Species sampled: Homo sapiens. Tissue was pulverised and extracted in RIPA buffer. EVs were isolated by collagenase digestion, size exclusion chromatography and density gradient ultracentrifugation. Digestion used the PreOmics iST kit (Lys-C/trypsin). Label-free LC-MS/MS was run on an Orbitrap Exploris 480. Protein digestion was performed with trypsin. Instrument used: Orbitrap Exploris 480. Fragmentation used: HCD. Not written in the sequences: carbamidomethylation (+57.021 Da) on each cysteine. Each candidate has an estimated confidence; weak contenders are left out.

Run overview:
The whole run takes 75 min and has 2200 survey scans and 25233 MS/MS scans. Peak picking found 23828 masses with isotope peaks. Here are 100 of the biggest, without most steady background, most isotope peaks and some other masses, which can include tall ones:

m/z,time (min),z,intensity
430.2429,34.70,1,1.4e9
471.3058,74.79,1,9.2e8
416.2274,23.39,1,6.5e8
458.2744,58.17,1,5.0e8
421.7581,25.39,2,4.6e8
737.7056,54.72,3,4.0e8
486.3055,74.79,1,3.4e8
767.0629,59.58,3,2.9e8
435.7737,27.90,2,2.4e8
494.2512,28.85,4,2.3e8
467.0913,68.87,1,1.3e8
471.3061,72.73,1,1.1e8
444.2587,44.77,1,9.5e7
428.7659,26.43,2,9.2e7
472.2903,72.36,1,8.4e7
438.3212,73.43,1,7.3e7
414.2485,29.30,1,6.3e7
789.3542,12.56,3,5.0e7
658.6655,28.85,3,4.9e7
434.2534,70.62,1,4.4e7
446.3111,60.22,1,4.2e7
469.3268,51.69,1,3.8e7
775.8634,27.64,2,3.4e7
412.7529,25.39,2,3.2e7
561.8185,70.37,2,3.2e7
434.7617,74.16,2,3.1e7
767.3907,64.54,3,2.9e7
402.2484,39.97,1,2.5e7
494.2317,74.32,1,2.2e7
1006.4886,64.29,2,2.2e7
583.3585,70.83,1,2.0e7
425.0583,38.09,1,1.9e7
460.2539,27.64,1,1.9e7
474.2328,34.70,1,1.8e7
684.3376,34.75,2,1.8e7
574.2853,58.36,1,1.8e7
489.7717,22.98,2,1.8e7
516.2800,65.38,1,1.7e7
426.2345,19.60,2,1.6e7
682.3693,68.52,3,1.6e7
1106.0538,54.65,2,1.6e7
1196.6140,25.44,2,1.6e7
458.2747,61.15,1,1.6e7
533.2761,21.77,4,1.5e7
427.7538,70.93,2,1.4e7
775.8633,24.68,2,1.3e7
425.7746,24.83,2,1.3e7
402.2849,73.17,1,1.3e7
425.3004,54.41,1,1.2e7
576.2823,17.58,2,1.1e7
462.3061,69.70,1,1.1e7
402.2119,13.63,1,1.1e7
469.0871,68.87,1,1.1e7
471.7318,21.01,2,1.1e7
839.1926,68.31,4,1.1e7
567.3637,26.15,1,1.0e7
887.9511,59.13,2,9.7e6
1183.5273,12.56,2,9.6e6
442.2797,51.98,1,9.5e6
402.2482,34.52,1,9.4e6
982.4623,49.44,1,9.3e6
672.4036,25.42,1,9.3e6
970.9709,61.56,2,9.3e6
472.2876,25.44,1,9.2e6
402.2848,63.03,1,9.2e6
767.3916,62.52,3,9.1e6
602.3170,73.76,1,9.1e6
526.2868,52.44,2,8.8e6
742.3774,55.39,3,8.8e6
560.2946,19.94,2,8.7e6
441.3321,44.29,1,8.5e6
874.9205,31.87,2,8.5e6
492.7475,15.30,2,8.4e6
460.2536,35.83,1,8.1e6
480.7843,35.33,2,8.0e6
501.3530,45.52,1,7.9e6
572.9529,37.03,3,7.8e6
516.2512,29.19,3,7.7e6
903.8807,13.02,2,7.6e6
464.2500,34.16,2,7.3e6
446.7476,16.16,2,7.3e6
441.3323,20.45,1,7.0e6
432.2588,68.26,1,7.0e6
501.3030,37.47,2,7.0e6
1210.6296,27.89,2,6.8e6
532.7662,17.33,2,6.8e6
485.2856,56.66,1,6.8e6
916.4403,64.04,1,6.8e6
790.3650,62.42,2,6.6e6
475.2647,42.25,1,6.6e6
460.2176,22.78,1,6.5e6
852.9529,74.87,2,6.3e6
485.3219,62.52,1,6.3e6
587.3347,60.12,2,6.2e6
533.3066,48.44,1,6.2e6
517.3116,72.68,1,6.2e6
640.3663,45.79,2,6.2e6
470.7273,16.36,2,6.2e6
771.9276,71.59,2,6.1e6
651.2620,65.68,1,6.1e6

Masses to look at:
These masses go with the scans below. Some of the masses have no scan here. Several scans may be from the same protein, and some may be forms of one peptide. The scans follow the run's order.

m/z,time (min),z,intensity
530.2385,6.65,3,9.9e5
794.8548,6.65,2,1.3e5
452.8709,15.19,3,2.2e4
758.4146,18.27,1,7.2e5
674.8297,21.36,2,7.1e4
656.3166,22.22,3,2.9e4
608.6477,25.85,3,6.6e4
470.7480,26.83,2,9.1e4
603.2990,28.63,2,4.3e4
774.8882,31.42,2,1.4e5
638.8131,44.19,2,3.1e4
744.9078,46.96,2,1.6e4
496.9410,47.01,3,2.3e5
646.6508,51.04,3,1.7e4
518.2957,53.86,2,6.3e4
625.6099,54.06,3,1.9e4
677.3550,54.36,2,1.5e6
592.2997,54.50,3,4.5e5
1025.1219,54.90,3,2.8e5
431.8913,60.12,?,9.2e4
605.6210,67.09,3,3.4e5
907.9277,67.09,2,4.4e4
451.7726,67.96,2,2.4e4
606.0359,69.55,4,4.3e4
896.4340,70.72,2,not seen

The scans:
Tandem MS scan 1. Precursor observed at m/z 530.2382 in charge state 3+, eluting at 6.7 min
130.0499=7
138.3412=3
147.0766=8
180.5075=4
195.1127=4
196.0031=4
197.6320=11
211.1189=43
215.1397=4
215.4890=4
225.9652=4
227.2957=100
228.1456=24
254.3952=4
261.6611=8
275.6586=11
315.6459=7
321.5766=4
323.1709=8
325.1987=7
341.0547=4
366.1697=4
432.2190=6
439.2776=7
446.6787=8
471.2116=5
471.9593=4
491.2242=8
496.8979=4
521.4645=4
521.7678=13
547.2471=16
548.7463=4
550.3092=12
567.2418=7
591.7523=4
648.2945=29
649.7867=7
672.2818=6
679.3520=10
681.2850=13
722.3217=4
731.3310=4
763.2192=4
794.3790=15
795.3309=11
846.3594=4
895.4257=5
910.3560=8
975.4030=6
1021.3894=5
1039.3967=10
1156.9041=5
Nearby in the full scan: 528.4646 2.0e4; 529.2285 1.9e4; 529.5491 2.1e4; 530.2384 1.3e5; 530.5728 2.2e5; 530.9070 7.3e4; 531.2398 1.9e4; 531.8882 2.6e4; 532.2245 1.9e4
Leading candidate: ARPPQEDM(ox)TDREQ
Assignment confidence: 0.99
Identified fragments:
y1-17: 130.0499
y1: 147.0766
int PP: 195.1127
b2-17: 211.1189
b2: 228.1456
b5^2+: 275.6586
y5-18^2+: 315.6459
int PPQ: 323.1709
b3: 325.1987
y3: 432.2190
y7-18^2+: 446.6787
b8^2+: 471.2116
y4: 547.2471
b5: 550.3092
int PPQED: 567.2418
y5: 648.2945
y11-18^2+: 672.2818
b6: 679.3520
y11^2+: 681.2850
y6-64: 731.3310
b7: 794.3790
y6: 795.3309
y7-64: 846.3594
y7: 910.3560
y8-64: 975.4030
y8-18: 1021.3894
y8: 1039.3967

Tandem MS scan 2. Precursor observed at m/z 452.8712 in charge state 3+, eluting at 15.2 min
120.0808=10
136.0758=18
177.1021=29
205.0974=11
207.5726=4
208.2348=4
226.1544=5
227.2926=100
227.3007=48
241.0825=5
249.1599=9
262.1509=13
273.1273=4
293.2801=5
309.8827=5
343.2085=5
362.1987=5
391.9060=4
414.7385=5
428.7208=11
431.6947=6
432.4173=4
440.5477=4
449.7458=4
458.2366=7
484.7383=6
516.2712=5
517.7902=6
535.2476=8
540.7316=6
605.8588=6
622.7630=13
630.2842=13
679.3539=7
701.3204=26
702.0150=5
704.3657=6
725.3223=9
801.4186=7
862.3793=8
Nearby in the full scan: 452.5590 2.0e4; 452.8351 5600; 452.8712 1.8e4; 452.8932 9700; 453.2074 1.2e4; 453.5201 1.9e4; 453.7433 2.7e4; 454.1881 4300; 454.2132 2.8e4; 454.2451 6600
Leading candidate: IYAM(ox)HW(kyn)GTDSR
Assignment confidence: 0.75
Identified fragments:
imm. Y: 136.0758
a2: 249.1599
y2: 262.1509
y7^2+: 431.6947
y5: 535.2476
y9^2+: 540.7316
y6: 725.3223
y7: 862.3793

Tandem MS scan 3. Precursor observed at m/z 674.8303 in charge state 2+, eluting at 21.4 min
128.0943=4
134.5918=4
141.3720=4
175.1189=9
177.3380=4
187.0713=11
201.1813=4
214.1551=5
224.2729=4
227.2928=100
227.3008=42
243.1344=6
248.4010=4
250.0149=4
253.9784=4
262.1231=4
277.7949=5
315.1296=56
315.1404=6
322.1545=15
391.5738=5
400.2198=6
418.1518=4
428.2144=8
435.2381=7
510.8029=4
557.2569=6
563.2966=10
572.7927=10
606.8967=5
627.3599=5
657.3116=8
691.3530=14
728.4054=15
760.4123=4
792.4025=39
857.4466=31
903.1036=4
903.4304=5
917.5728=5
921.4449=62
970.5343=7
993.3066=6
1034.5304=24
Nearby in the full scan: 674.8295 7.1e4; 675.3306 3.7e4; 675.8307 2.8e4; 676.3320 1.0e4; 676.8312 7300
Leading candidate: ADQIETQQLM(ox)R
Assignment confidence: 0.99
Identified fragments:
y1: 175.1189
b2: 187.0713
int IE: 243.1344
b3: 315.1296
y2: 322.1545
a4: 400.2198
b4: 428.2144
y3: 435.2381
b5: 557.2569
y4: 563.2966
y9-18^2+: 572.7927
y5-64: 627.3599
y5: 691.3530
y6-64: 728.4054
y6: 792.4025
y7-64: 857.4466
y7-18: 903.4304
y7: 921.4449
y8-64: 970.5343
y8: 1034.5304

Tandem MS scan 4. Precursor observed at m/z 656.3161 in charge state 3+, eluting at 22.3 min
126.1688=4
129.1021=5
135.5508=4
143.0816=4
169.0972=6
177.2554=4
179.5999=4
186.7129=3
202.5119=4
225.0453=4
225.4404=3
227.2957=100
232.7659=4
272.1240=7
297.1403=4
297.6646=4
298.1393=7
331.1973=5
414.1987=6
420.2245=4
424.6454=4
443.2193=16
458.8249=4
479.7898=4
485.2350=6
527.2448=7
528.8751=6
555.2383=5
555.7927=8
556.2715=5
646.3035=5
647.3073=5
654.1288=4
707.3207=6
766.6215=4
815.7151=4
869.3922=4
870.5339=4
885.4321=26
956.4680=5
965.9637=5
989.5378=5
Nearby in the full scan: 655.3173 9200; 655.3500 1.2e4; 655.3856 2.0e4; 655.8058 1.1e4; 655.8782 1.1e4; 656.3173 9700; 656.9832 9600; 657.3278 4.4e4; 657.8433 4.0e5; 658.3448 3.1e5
Leading candidate: AAEAAAAPAESAAPAAGEEPSK
Assignment confidence: 0.90
Identified fragments:
y1-18: 129.1021
b2: 143.0816
b3: 272.1240
int PAE: 298.1393
y3: 331.1973
b5: 414.1987
y9^2+: 443.2193
b6: 485.2350
int PAESAA: 527.2448
int PAAGEE: 555.2383
b7: 556.2715
y6: 646.3035
y9: 885.4321
y10: 956.4680

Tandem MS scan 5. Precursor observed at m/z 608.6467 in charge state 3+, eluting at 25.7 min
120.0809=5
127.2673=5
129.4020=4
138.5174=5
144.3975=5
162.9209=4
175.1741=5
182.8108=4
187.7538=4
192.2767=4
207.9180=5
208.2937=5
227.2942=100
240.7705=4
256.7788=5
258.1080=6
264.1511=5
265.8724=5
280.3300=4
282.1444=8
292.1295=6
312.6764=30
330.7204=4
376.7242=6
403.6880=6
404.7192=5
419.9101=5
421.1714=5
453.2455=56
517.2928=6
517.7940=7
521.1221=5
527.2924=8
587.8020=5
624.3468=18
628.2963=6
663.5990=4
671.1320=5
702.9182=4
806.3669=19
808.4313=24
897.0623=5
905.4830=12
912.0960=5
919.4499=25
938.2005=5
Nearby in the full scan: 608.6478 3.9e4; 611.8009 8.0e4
Leading candidate: KYQEQELPPSPPSAPR
Assignment confidence: 0.90
Identified fragments:
int QE: 258.1080
y5^2+: 264.1511
int PPS: 282.1444
int YQ: 292.1295
y6^2+: 312.6764
b6^2+: 403.6880
y8^2+: 404.7192
int YQE: 421.1714
y9^2+: 453.2455
y5: 527.2924
y6: 624.3468
b6: 806.3669
y8: 808.4313
y9: 905.4830
b7: 919.4499

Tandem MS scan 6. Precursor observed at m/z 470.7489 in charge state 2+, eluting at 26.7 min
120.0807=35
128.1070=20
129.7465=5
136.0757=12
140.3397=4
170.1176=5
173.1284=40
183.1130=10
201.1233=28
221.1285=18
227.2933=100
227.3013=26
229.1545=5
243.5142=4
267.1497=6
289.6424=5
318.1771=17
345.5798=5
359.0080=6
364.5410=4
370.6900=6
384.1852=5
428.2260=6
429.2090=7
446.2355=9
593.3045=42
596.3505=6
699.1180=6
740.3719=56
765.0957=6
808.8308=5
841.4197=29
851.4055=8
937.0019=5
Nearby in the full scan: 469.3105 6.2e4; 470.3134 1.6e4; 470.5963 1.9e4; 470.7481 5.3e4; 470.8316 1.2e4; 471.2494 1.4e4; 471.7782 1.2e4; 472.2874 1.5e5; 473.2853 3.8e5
Leading candidate: VTFFQNGK
Assignment confidence: 0.99
Identified fragments:
imm. F: 120.0807
a2: 173.1284
b2-18: 183.1130
b2: 201.1233
y3: 318.1771
y6^2+: 370.6900
y4-18: 428.2260
y4-17: 429.2090
y4: 446.2355
y5: 593.3045
y6: 740.3719
y7: 841.4197

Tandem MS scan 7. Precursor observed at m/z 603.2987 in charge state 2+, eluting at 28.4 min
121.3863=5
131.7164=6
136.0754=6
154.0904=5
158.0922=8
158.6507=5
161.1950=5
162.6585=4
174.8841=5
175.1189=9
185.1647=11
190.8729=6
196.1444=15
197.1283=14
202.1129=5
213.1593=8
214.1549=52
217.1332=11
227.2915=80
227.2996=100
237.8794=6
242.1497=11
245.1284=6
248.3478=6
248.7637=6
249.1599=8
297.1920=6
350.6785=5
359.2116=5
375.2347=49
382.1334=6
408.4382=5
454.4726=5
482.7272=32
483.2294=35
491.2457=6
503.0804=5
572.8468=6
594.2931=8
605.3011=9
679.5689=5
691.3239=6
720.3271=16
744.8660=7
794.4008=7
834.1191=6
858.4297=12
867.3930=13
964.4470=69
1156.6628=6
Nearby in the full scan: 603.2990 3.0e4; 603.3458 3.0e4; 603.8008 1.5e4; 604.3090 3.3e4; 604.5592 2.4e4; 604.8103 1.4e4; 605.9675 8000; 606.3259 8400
Leading candidate: QIPFDTTNNR
Assignment confidence: 0.99
Identified fragments:
y1-17: 158.0922
y1: 175.1189
a2: 214.1549
b2: 242.1497
y8^2+: 482.7272
y8^2+ isotope: 483.2294
p-18^2+: 594.2931
y5: 605.3011
y6: 720.3271
y7: 867.3930
y8: 964.4470

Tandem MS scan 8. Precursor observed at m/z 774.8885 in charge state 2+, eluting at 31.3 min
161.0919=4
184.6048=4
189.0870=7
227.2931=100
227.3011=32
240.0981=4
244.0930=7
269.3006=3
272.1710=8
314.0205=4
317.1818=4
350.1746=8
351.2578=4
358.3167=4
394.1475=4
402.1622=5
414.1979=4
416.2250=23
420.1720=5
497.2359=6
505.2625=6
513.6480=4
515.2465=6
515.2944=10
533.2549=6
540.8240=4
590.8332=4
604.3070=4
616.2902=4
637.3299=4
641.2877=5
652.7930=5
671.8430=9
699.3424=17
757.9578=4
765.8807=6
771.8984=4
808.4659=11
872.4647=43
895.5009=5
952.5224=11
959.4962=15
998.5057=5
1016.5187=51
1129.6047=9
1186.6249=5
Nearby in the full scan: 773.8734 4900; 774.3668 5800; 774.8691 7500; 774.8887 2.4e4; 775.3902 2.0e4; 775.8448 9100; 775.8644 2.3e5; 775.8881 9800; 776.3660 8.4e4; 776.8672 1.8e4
Leading candidate: TSSSGLGSPM(ox)IVGSPR
Assignment confidence: 0.80
Alternatives: TSSSGLGSP(ox)MIVGSPR (0.20)
The doubt is over which residue is modified.
Identified fragments, taking the likeliest candidate:
a2: 161.0919
b2: 189.0870
y2: 272.1710
b5-18: 402.1622
y4: 416.2250
b5: 420.1720
a6: 505.2625
b6-18: 515.2465
y5: 515.2944
b6: 533.2549
y13^2+: 637.3299
y14-18^2+: 671.8430
p-18^2+: 765.8807
y8-64: 808.4659
y8: 872.4647
y9-64: 895.5009
y10-64: 952.5224
y9: 959.4962
y10-18: 998.5057
y10: 1016.5187
y11: 1129.6047
y12: 1186.6249

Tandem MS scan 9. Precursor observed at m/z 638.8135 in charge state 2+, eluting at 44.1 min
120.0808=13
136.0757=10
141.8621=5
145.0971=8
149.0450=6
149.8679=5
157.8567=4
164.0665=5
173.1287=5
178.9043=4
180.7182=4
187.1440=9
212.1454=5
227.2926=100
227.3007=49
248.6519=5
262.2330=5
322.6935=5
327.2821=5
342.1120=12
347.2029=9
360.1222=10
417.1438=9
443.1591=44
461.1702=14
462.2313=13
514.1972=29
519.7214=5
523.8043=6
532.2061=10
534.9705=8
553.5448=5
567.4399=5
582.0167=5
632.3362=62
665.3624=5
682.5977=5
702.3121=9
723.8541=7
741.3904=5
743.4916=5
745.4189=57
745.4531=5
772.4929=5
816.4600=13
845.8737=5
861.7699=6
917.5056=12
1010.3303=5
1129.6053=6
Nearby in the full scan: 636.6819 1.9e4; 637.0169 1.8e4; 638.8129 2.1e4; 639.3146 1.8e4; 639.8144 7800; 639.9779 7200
Leading candidate: (pyro)-QTM(ox)TALGIDTAR
Assignment confidence: 0.99
Identified fragments:
b3-18: 342.1120
y3: 347.2029
b3: 360.1222
b4-18: 443.1591
b4: 461.1702
y4: 462.2313
b5-18: 514.1972
b5: 532.2061
y6: 632.3362
b7: 702.3121
y7: 745.4189
y8: 816.4600
y9: 917.5056

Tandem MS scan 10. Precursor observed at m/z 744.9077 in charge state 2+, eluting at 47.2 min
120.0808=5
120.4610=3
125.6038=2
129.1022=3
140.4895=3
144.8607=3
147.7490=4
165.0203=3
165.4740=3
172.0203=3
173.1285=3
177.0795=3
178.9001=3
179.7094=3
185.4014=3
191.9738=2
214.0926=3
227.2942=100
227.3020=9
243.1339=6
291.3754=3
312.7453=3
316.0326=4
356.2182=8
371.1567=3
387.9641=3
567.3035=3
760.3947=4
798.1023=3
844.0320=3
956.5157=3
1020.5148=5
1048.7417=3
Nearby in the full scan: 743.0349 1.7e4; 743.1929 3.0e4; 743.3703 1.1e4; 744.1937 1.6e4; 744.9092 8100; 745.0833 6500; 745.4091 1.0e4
Leading candidate: LELLLM(ox)DNLRDK
Assignment confidence: 0.90
Identified fragments:
y1-18: 129.1022
b2: 243.1339
b3: 356.2182
y9^2+: 567.3035
y6: 760.3947
y8-64: 956.5157
y8: 1020.5148

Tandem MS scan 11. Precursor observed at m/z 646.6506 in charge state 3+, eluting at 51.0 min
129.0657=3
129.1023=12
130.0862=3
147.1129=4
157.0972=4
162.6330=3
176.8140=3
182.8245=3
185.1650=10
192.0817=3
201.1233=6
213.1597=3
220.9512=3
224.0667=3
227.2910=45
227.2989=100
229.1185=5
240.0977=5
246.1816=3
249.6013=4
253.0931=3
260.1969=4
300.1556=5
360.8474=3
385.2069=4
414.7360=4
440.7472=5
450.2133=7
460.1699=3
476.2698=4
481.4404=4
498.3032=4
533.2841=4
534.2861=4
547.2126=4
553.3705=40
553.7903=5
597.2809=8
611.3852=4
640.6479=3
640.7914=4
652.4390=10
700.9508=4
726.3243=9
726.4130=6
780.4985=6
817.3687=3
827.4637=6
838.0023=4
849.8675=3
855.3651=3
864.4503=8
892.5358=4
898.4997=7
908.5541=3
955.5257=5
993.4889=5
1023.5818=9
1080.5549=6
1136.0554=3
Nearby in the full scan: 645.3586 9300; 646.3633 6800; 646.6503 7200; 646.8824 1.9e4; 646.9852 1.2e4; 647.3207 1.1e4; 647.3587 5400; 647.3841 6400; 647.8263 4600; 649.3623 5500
Leading candidate: RLDILDTAGQEEFGAM(ox)R
Assignment confidence: 0.99
Identified fragments:
b8-18^2+: 440.7472
y4: 450.2133
b4: 498.3032
b10-18^2+: 533.2841
y5: 597.2809
b5: 611.3852
p-18^3+: 640.6479
y6: 726.3243
b6: 726.4130
b7: 827.4637
y7: 855.3651
b8: 898.4997
b9: 955.5257

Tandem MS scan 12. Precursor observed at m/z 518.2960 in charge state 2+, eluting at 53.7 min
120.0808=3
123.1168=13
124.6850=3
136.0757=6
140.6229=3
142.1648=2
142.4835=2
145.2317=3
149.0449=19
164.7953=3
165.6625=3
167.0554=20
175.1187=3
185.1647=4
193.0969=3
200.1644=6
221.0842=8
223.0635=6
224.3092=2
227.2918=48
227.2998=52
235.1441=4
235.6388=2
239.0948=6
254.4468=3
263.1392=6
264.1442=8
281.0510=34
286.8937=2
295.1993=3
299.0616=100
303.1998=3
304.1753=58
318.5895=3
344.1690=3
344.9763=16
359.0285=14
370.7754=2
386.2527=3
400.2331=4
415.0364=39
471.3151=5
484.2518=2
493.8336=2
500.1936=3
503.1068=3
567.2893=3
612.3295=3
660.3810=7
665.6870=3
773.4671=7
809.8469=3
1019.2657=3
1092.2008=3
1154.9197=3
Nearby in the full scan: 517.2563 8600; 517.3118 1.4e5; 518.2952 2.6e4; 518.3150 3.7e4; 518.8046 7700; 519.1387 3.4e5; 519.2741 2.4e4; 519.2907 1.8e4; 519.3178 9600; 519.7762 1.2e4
Leading candidate: LKVDGFLPF
Assignment confidence: 0.80
Identified fragments:
imm. F: 120.0808
y2: 263.1392
b6: 660.3810
b7: 773.4671

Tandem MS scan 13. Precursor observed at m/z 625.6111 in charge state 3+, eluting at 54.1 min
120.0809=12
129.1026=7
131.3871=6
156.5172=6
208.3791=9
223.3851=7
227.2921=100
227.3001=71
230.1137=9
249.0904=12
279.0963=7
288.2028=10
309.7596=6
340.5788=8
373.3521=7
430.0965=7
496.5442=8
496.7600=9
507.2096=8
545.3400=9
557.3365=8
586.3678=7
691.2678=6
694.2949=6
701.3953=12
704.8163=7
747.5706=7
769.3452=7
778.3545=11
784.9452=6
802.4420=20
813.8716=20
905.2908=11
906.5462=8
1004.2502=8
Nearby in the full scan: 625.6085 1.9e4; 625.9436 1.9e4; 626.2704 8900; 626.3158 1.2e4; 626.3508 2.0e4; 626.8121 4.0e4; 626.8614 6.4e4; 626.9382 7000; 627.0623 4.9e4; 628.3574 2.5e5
Leading candidate: M(ox)TAFDADDPATDNALLR, carrying a sodium ion in place of a proton (+21.982 Da) at an undetermined site
Assignment confidence: 0.90
Identified fragments:
imm. F: 120.0809
b2: 249.0904
y2: 288.2028
y5: 586.3678
y6: 701.3953
y13^2+: 704.8163
y14-18^2+: 769.3452
y14^2+: 778.3545
y7: 802.4420
y15^2+: 813.8716
b8: 905.2908

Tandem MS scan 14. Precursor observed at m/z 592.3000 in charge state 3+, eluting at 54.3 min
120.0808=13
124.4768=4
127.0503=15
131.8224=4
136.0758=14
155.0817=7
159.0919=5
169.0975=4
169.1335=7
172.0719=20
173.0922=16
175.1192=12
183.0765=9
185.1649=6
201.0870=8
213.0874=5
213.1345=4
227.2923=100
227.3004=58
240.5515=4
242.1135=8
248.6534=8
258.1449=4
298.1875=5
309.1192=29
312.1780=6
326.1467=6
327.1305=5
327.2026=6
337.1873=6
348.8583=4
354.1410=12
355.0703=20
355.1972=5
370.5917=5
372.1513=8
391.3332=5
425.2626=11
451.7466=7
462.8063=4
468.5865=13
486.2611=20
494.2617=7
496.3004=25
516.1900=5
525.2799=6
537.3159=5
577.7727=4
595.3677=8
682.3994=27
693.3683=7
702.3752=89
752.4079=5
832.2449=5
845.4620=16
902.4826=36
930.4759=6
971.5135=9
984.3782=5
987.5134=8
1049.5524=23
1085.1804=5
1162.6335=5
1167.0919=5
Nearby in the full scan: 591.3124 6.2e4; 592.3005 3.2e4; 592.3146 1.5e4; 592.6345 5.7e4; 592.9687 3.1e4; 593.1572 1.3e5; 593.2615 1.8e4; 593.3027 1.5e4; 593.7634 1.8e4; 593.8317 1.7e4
Leading candidate: EAGNPGSLFGYSVALHR
Assignment confidence: 0.99
Identified fragments:
imm. F: 120.0808
imm. Y: 136.0758
int PG: 155.0817
int GN: 172.0719
a2: 173.0922
y1: 175.1192
b2-18: 183.0765
b2: 201.0870
y3^2+: 213.1345
int PGS: 242.1135
y4^2+: 248.6534
int GSL: 258.1449
y5^2+: 298.1875
y2: 312.1780
int GNPG: 326.1467
b4-18: 354.1410
int PGSL: 355.1972
b4: 372.1513
y3: 425.2626
y8^2+: 451.7466
y4: 496.3004
y9^2+: 525.2799
y5: 595.3677
y6: 682.3994
y13-18^2+: 693.3683
y13^2+: 702.3752
y7: 845.4620
y8: 902.4826
y9: 1049.5524
y10: 1162.6335

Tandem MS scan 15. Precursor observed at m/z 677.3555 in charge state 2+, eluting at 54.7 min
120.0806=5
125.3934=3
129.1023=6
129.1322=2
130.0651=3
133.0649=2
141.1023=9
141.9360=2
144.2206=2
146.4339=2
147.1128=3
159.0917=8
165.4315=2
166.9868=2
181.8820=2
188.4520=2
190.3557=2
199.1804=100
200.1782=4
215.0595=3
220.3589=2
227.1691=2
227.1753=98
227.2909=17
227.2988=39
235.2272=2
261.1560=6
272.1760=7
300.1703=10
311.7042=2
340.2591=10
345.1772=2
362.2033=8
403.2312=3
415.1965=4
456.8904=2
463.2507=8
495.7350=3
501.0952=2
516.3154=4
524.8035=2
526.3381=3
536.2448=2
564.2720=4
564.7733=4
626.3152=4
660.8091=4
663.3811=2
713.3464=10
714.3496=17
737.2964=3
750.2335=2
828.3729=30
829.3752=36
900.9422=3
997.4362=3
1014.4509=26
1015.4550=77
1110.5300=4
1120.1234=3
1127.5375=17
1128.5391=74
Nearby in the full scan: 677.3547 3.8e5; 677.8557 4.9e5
Leading candidate: LIIWDSYTTNK
Assignment confidence: 0.99
Identified fragments:
y1-18: 129.1023
y1: 147.1128
imm. W: 159.0917
a2: 199.1804
b2: 227.1753
y2: 261.1560
int IW-28: 272.1760
int IW: 300.1703
b3: 340.2591
y3-17: 345.1772
y3: 362.2033
int IWD: 415.1965
y4: 463.2507
b4: 526.3381
y9^2+: 564.2720
y9^2+ isotope: 564.7733
y5: 626.3152
y6: 713.3464
y7: 828.3729
y8: 1014.4509
y9: 1127.5375

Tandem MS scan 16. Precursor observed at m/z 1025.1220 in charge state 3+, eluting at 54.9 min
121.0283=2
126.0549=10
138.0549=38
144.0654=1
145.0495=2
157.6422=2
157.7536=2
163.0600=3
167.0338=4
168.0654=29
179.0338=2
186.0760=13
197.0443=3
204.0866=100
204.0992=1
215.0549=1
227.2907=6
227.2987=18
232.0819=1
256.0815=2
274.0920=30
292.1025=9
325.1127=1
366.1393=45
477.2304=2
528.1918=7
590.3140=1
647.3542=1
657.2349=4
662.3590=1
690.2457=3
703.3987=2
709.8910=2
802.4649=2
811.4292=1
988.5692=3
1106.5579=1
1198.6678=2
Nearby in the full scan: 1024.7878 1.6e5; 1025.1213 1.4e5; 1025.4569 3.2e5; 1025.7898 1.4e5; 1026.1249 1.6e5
Leading candidate: NLSVVILGASDK with an N-glycan of about 1858 Da, composition not settled
Assignment confidence: 0.90
Identified fragments:
ox HexNAc fragment: 138.0549
ox HexNAc fragment: 144.0654
ox HexNAc-2H2O: 168.0654
ox HexNAc-H2O: 186.0760
ox HexNAc: 204.0866
ox HexHexNAc: 366.1393
y5: 477.2304
ox Hex2HexNAc: 528.1918
y6: 590.3140
y7: 703.3987
Y1^2+: 709.8910
y8: 802.4649
Y2^2+: 811.4292
y10: 988.5692

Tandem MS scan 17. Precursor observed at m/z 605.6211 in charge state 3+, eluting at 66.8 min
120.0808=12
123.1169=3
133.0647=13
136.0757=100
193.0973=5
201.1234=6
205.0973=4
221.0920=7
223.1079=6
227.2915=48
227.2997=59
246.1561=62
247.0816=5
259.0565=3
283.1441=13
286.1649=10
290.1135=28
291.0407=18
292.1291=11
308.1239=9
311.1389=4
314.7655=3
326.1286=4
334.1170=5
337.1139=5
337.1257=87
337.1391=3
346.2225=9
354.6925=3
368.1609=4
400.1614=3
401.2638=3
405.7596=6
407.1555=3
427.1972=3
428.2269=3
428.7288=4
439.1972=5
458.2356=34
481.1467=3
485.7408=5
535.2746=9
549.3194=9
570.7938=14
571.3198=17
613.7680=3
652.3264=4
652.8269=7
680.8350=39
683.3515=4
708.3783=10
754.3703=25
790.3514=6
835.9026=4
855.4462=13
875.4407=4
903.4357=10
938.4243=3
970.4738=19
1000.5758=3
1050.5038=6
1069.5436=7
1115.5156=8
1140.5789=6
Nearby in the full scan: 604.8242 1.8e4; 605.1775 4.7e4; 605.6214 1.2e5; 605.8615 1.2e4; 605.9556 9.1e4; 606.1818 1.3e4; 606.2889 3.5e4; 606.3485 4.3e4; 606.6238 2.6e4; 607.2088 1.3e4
Leading candidate: GSYFGYAVDFHIPDAR
Assignment confidence: 0.99
Identified fragments:
imm. F: 120.0808
imm. Y: 136.0757
int GY-28: 193.0973
int FG: 205.0973
int GY: 221.0920
y2: 246.1561
int YF-28: 283.1441
y5^2+: 286.1649
b3-18: 290.1135
int GYA: 292.1291
b3: 308.1239
int YF: 311.1389
y6^2+: 354.6925
int YFG: 368.1609
int DFH: 400.1614
y7^2+: 428.2269
int FGYA: 439.1972
y4: 458.2356
y8^2+: 485.7408
y9^2+: 535.2746
y10^2+: 570.7938
y5: 571.3198
b11-18^2+: 613.7680
y11^2+: 652.3264
y12^2+: 680.8350
y6: 708.3783
y13^2+: 754.3703
y14^2+: 835.9026
y7: 855.4462
y8: 970.4738
y9: 1069.5436
y10: 1140.5789

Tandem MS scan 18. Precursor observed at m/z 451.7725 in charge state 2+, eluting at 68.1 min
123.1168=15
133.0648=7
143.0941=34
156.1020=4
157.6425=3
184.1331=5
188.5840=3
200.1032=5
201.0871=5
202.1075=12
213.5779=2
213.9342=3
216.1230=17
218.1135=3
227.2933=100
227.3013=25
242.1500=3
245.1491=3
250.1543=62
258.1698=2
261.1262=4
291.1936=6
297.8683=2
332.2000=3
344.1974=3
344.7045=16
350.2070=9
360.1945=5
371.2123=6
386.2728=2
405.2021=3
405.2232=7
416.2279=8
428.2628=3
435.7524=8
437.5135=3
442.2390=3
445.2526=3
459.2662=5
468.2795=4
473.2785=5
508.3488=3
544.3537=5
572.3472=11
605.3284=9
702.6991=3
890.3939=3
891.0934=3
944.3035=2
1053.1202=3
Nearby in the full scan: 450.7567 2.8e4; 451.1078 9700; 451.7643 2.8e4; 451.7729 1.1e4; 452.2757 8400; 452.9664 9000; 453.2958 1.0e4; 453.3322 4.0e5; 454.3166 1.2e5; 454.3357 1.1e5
Leading candidate: M(ox)LVVLLQA
Assignment confidence: 0.85
Identified fragments:
y2-18: 200.1032
y2-17: 201.0871
y2: 218.1135
b2: 261.1262
a3: 332.2000
b3: 360.1945
b4: 459.2662
b5-64: 508.3488
a5: 544.3537
b5: 572.3472

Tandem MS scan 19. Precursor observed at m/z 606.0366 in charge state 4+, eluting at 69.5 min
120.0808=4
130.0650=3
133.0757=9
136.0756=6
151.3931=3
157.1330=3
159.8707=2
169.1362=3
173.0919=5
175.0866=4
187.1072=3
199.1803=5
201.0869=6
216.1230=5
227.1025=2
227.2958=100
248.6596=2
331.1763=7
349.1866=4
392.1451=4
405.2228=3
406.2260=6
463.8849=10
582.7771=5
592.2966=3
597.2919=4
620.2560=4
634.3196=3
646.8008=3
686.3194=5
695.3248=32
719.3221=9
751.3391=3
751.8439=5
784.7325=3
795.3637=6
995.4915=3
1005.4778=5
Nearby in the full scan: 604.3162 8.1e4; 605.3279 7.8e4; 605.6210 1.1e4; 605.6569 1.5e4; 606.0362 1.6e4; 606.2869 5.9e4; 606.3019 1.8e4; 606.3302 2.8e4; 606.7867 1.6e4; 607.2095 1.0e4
Leading candidate: IDFEDVIAEPEGTHSFDGIW(ox)K
Assignment confidence: 0.40
Identified fragments:
imm. F: 120.0808
y2-18: 331.1763
y2: 349.1866
int DFE: 392.1451
y12^3+: 463.8849
b5: 620.2560
y5: 634.3196
y11^2+: 646.8008
y12-18^2+: 686.3194
y12^2+: 695.3248
b6: 719.3221
y13-17^2+: 751.3391
y13-17^2+ isotope: 751.8439
y14^2+: 795.3637
y8: 1005.4778

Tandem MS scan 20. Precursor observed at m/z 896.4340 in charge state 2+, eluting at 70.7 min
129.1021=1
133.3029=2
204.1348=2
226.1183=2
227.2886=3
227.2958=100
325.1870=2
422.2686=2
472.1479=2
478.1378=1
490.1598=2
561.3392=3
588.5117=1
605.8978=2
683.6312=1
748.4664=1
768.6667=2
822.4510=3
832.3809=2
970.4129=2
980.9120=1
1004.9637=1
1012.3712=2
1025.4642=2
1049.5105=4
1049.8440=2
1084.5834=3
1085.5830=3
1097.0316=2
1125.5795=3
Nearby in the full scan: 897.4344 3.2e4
Leading candidate: ESGM(ox)SSLYVFNPIFGK
Assignment confidence: 0.90
Identified fragments:
y1-18: 129.1021
y2: 204.1348
b5-18: 490.1598
y5: 561.3392
y7: 822.4510
b9: 970.4129
y9: 1084.5834
y9 isotope: 1085.5830

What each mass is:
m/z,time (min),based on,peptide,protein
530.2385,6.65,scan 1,ARPPQEDM(ox)TDREQ,ITGA8
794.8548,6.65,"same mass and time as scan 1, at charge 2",ARPPQEDM(ox)TDREQ,ITGA8
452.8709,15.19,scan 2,IYAM(ox)HW(kyn)GTDSR (uncertain),"GNB2 (or a close relative), if the peptide is right"
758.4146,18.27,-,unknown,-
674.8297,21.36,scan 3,ADQIETQQLM(ox)R,EHD1 (or a close relative)
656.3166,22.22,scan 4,AAEAAAAPAESAAPAAGEEPSK,BASP1
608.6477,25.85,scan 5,KYQEQELPPSPPSAPR,RRAS
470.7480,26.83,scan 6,VTFFQNGK,FCGR2A (or a close relative)
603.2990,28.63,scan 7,QIPFDTTNNR,ITGA8
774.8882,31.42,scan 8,TSSSGLGSPM(ox)IVGSPR (site uncertain),MYADM
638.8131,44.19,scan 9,(pyro)-QTM(ox)TALGIDTAR,ITGA1
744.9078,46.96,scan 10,LELLLM(ox)DNLRDK,ITGA3
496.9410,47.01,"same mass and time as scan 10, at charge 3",LELLLM(ox)DNLRDK,ITGA3
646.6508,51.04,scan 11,RLDILDTAGQEEFGAM(ox)R,RRAS (or a close relative)
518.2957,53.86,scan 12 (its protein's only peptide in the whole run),LKVDGFLPF (uncertain),"CCDC188, if the peptide is right (rests on one peptide)"
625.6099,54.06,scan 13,"M(ox)TAFDADDPATDNALLR, carrying a sodium ion in place of a proton (+21.982 Da) at an undetermined site",CDH13
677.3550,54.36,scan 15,LIIWDSYTTNK,GNB2 (or a close relative)
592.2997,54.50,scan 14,EAGNPGSLFGYSVALHR,ITGA3
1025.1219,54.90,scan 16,"NLSVVILGASDK, glycosylated (about 1858 Da of glycan, composition uncertain)",CDH13
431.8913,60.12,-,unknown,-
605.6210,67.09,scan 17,GSYFGYAVDFHIPDAR,ITGA8
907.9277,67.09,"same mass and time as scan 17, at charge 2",GSYFGYAVDFHIPDAR,ITGA8
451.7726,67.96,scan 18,M(ox)LVVLLQA,ANXA5
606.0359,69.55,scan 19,IDFEDVIAEPEGTHSFDGIW(ox)K (only a guess),"CAV1, if the peptide is right"
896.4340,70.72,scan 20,ESGM(ox)SSLYVFNPIFGK,EMC1

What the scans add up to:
- Scans 1, 7 and 17: 3 peptides of Integrin alpha-8 (ITGA8, P53708). These scans cover residues 54-69, 108-117 and 1042-1054 of its 1063 residues.
- Scans 5 and 11: 2 peptides of Ras-related protein R-Ras (RRAS, P10301). These scans cover residues 78-94 and 192-207 of its 218 residues. 1 of the peptides could also come from a close relative.
- Scans 10 and 14: 2 peptides of Integrin alpha-3 (ITGA3, P26006). These scans cover residues 44-60 and 553-564 of its 1051 residues.
- Scans 13 and 16: 2 peptides of Cadherin-13 (CDH13, P55290). These scans cover residues 267-283 and 598-609 of its 713 residues.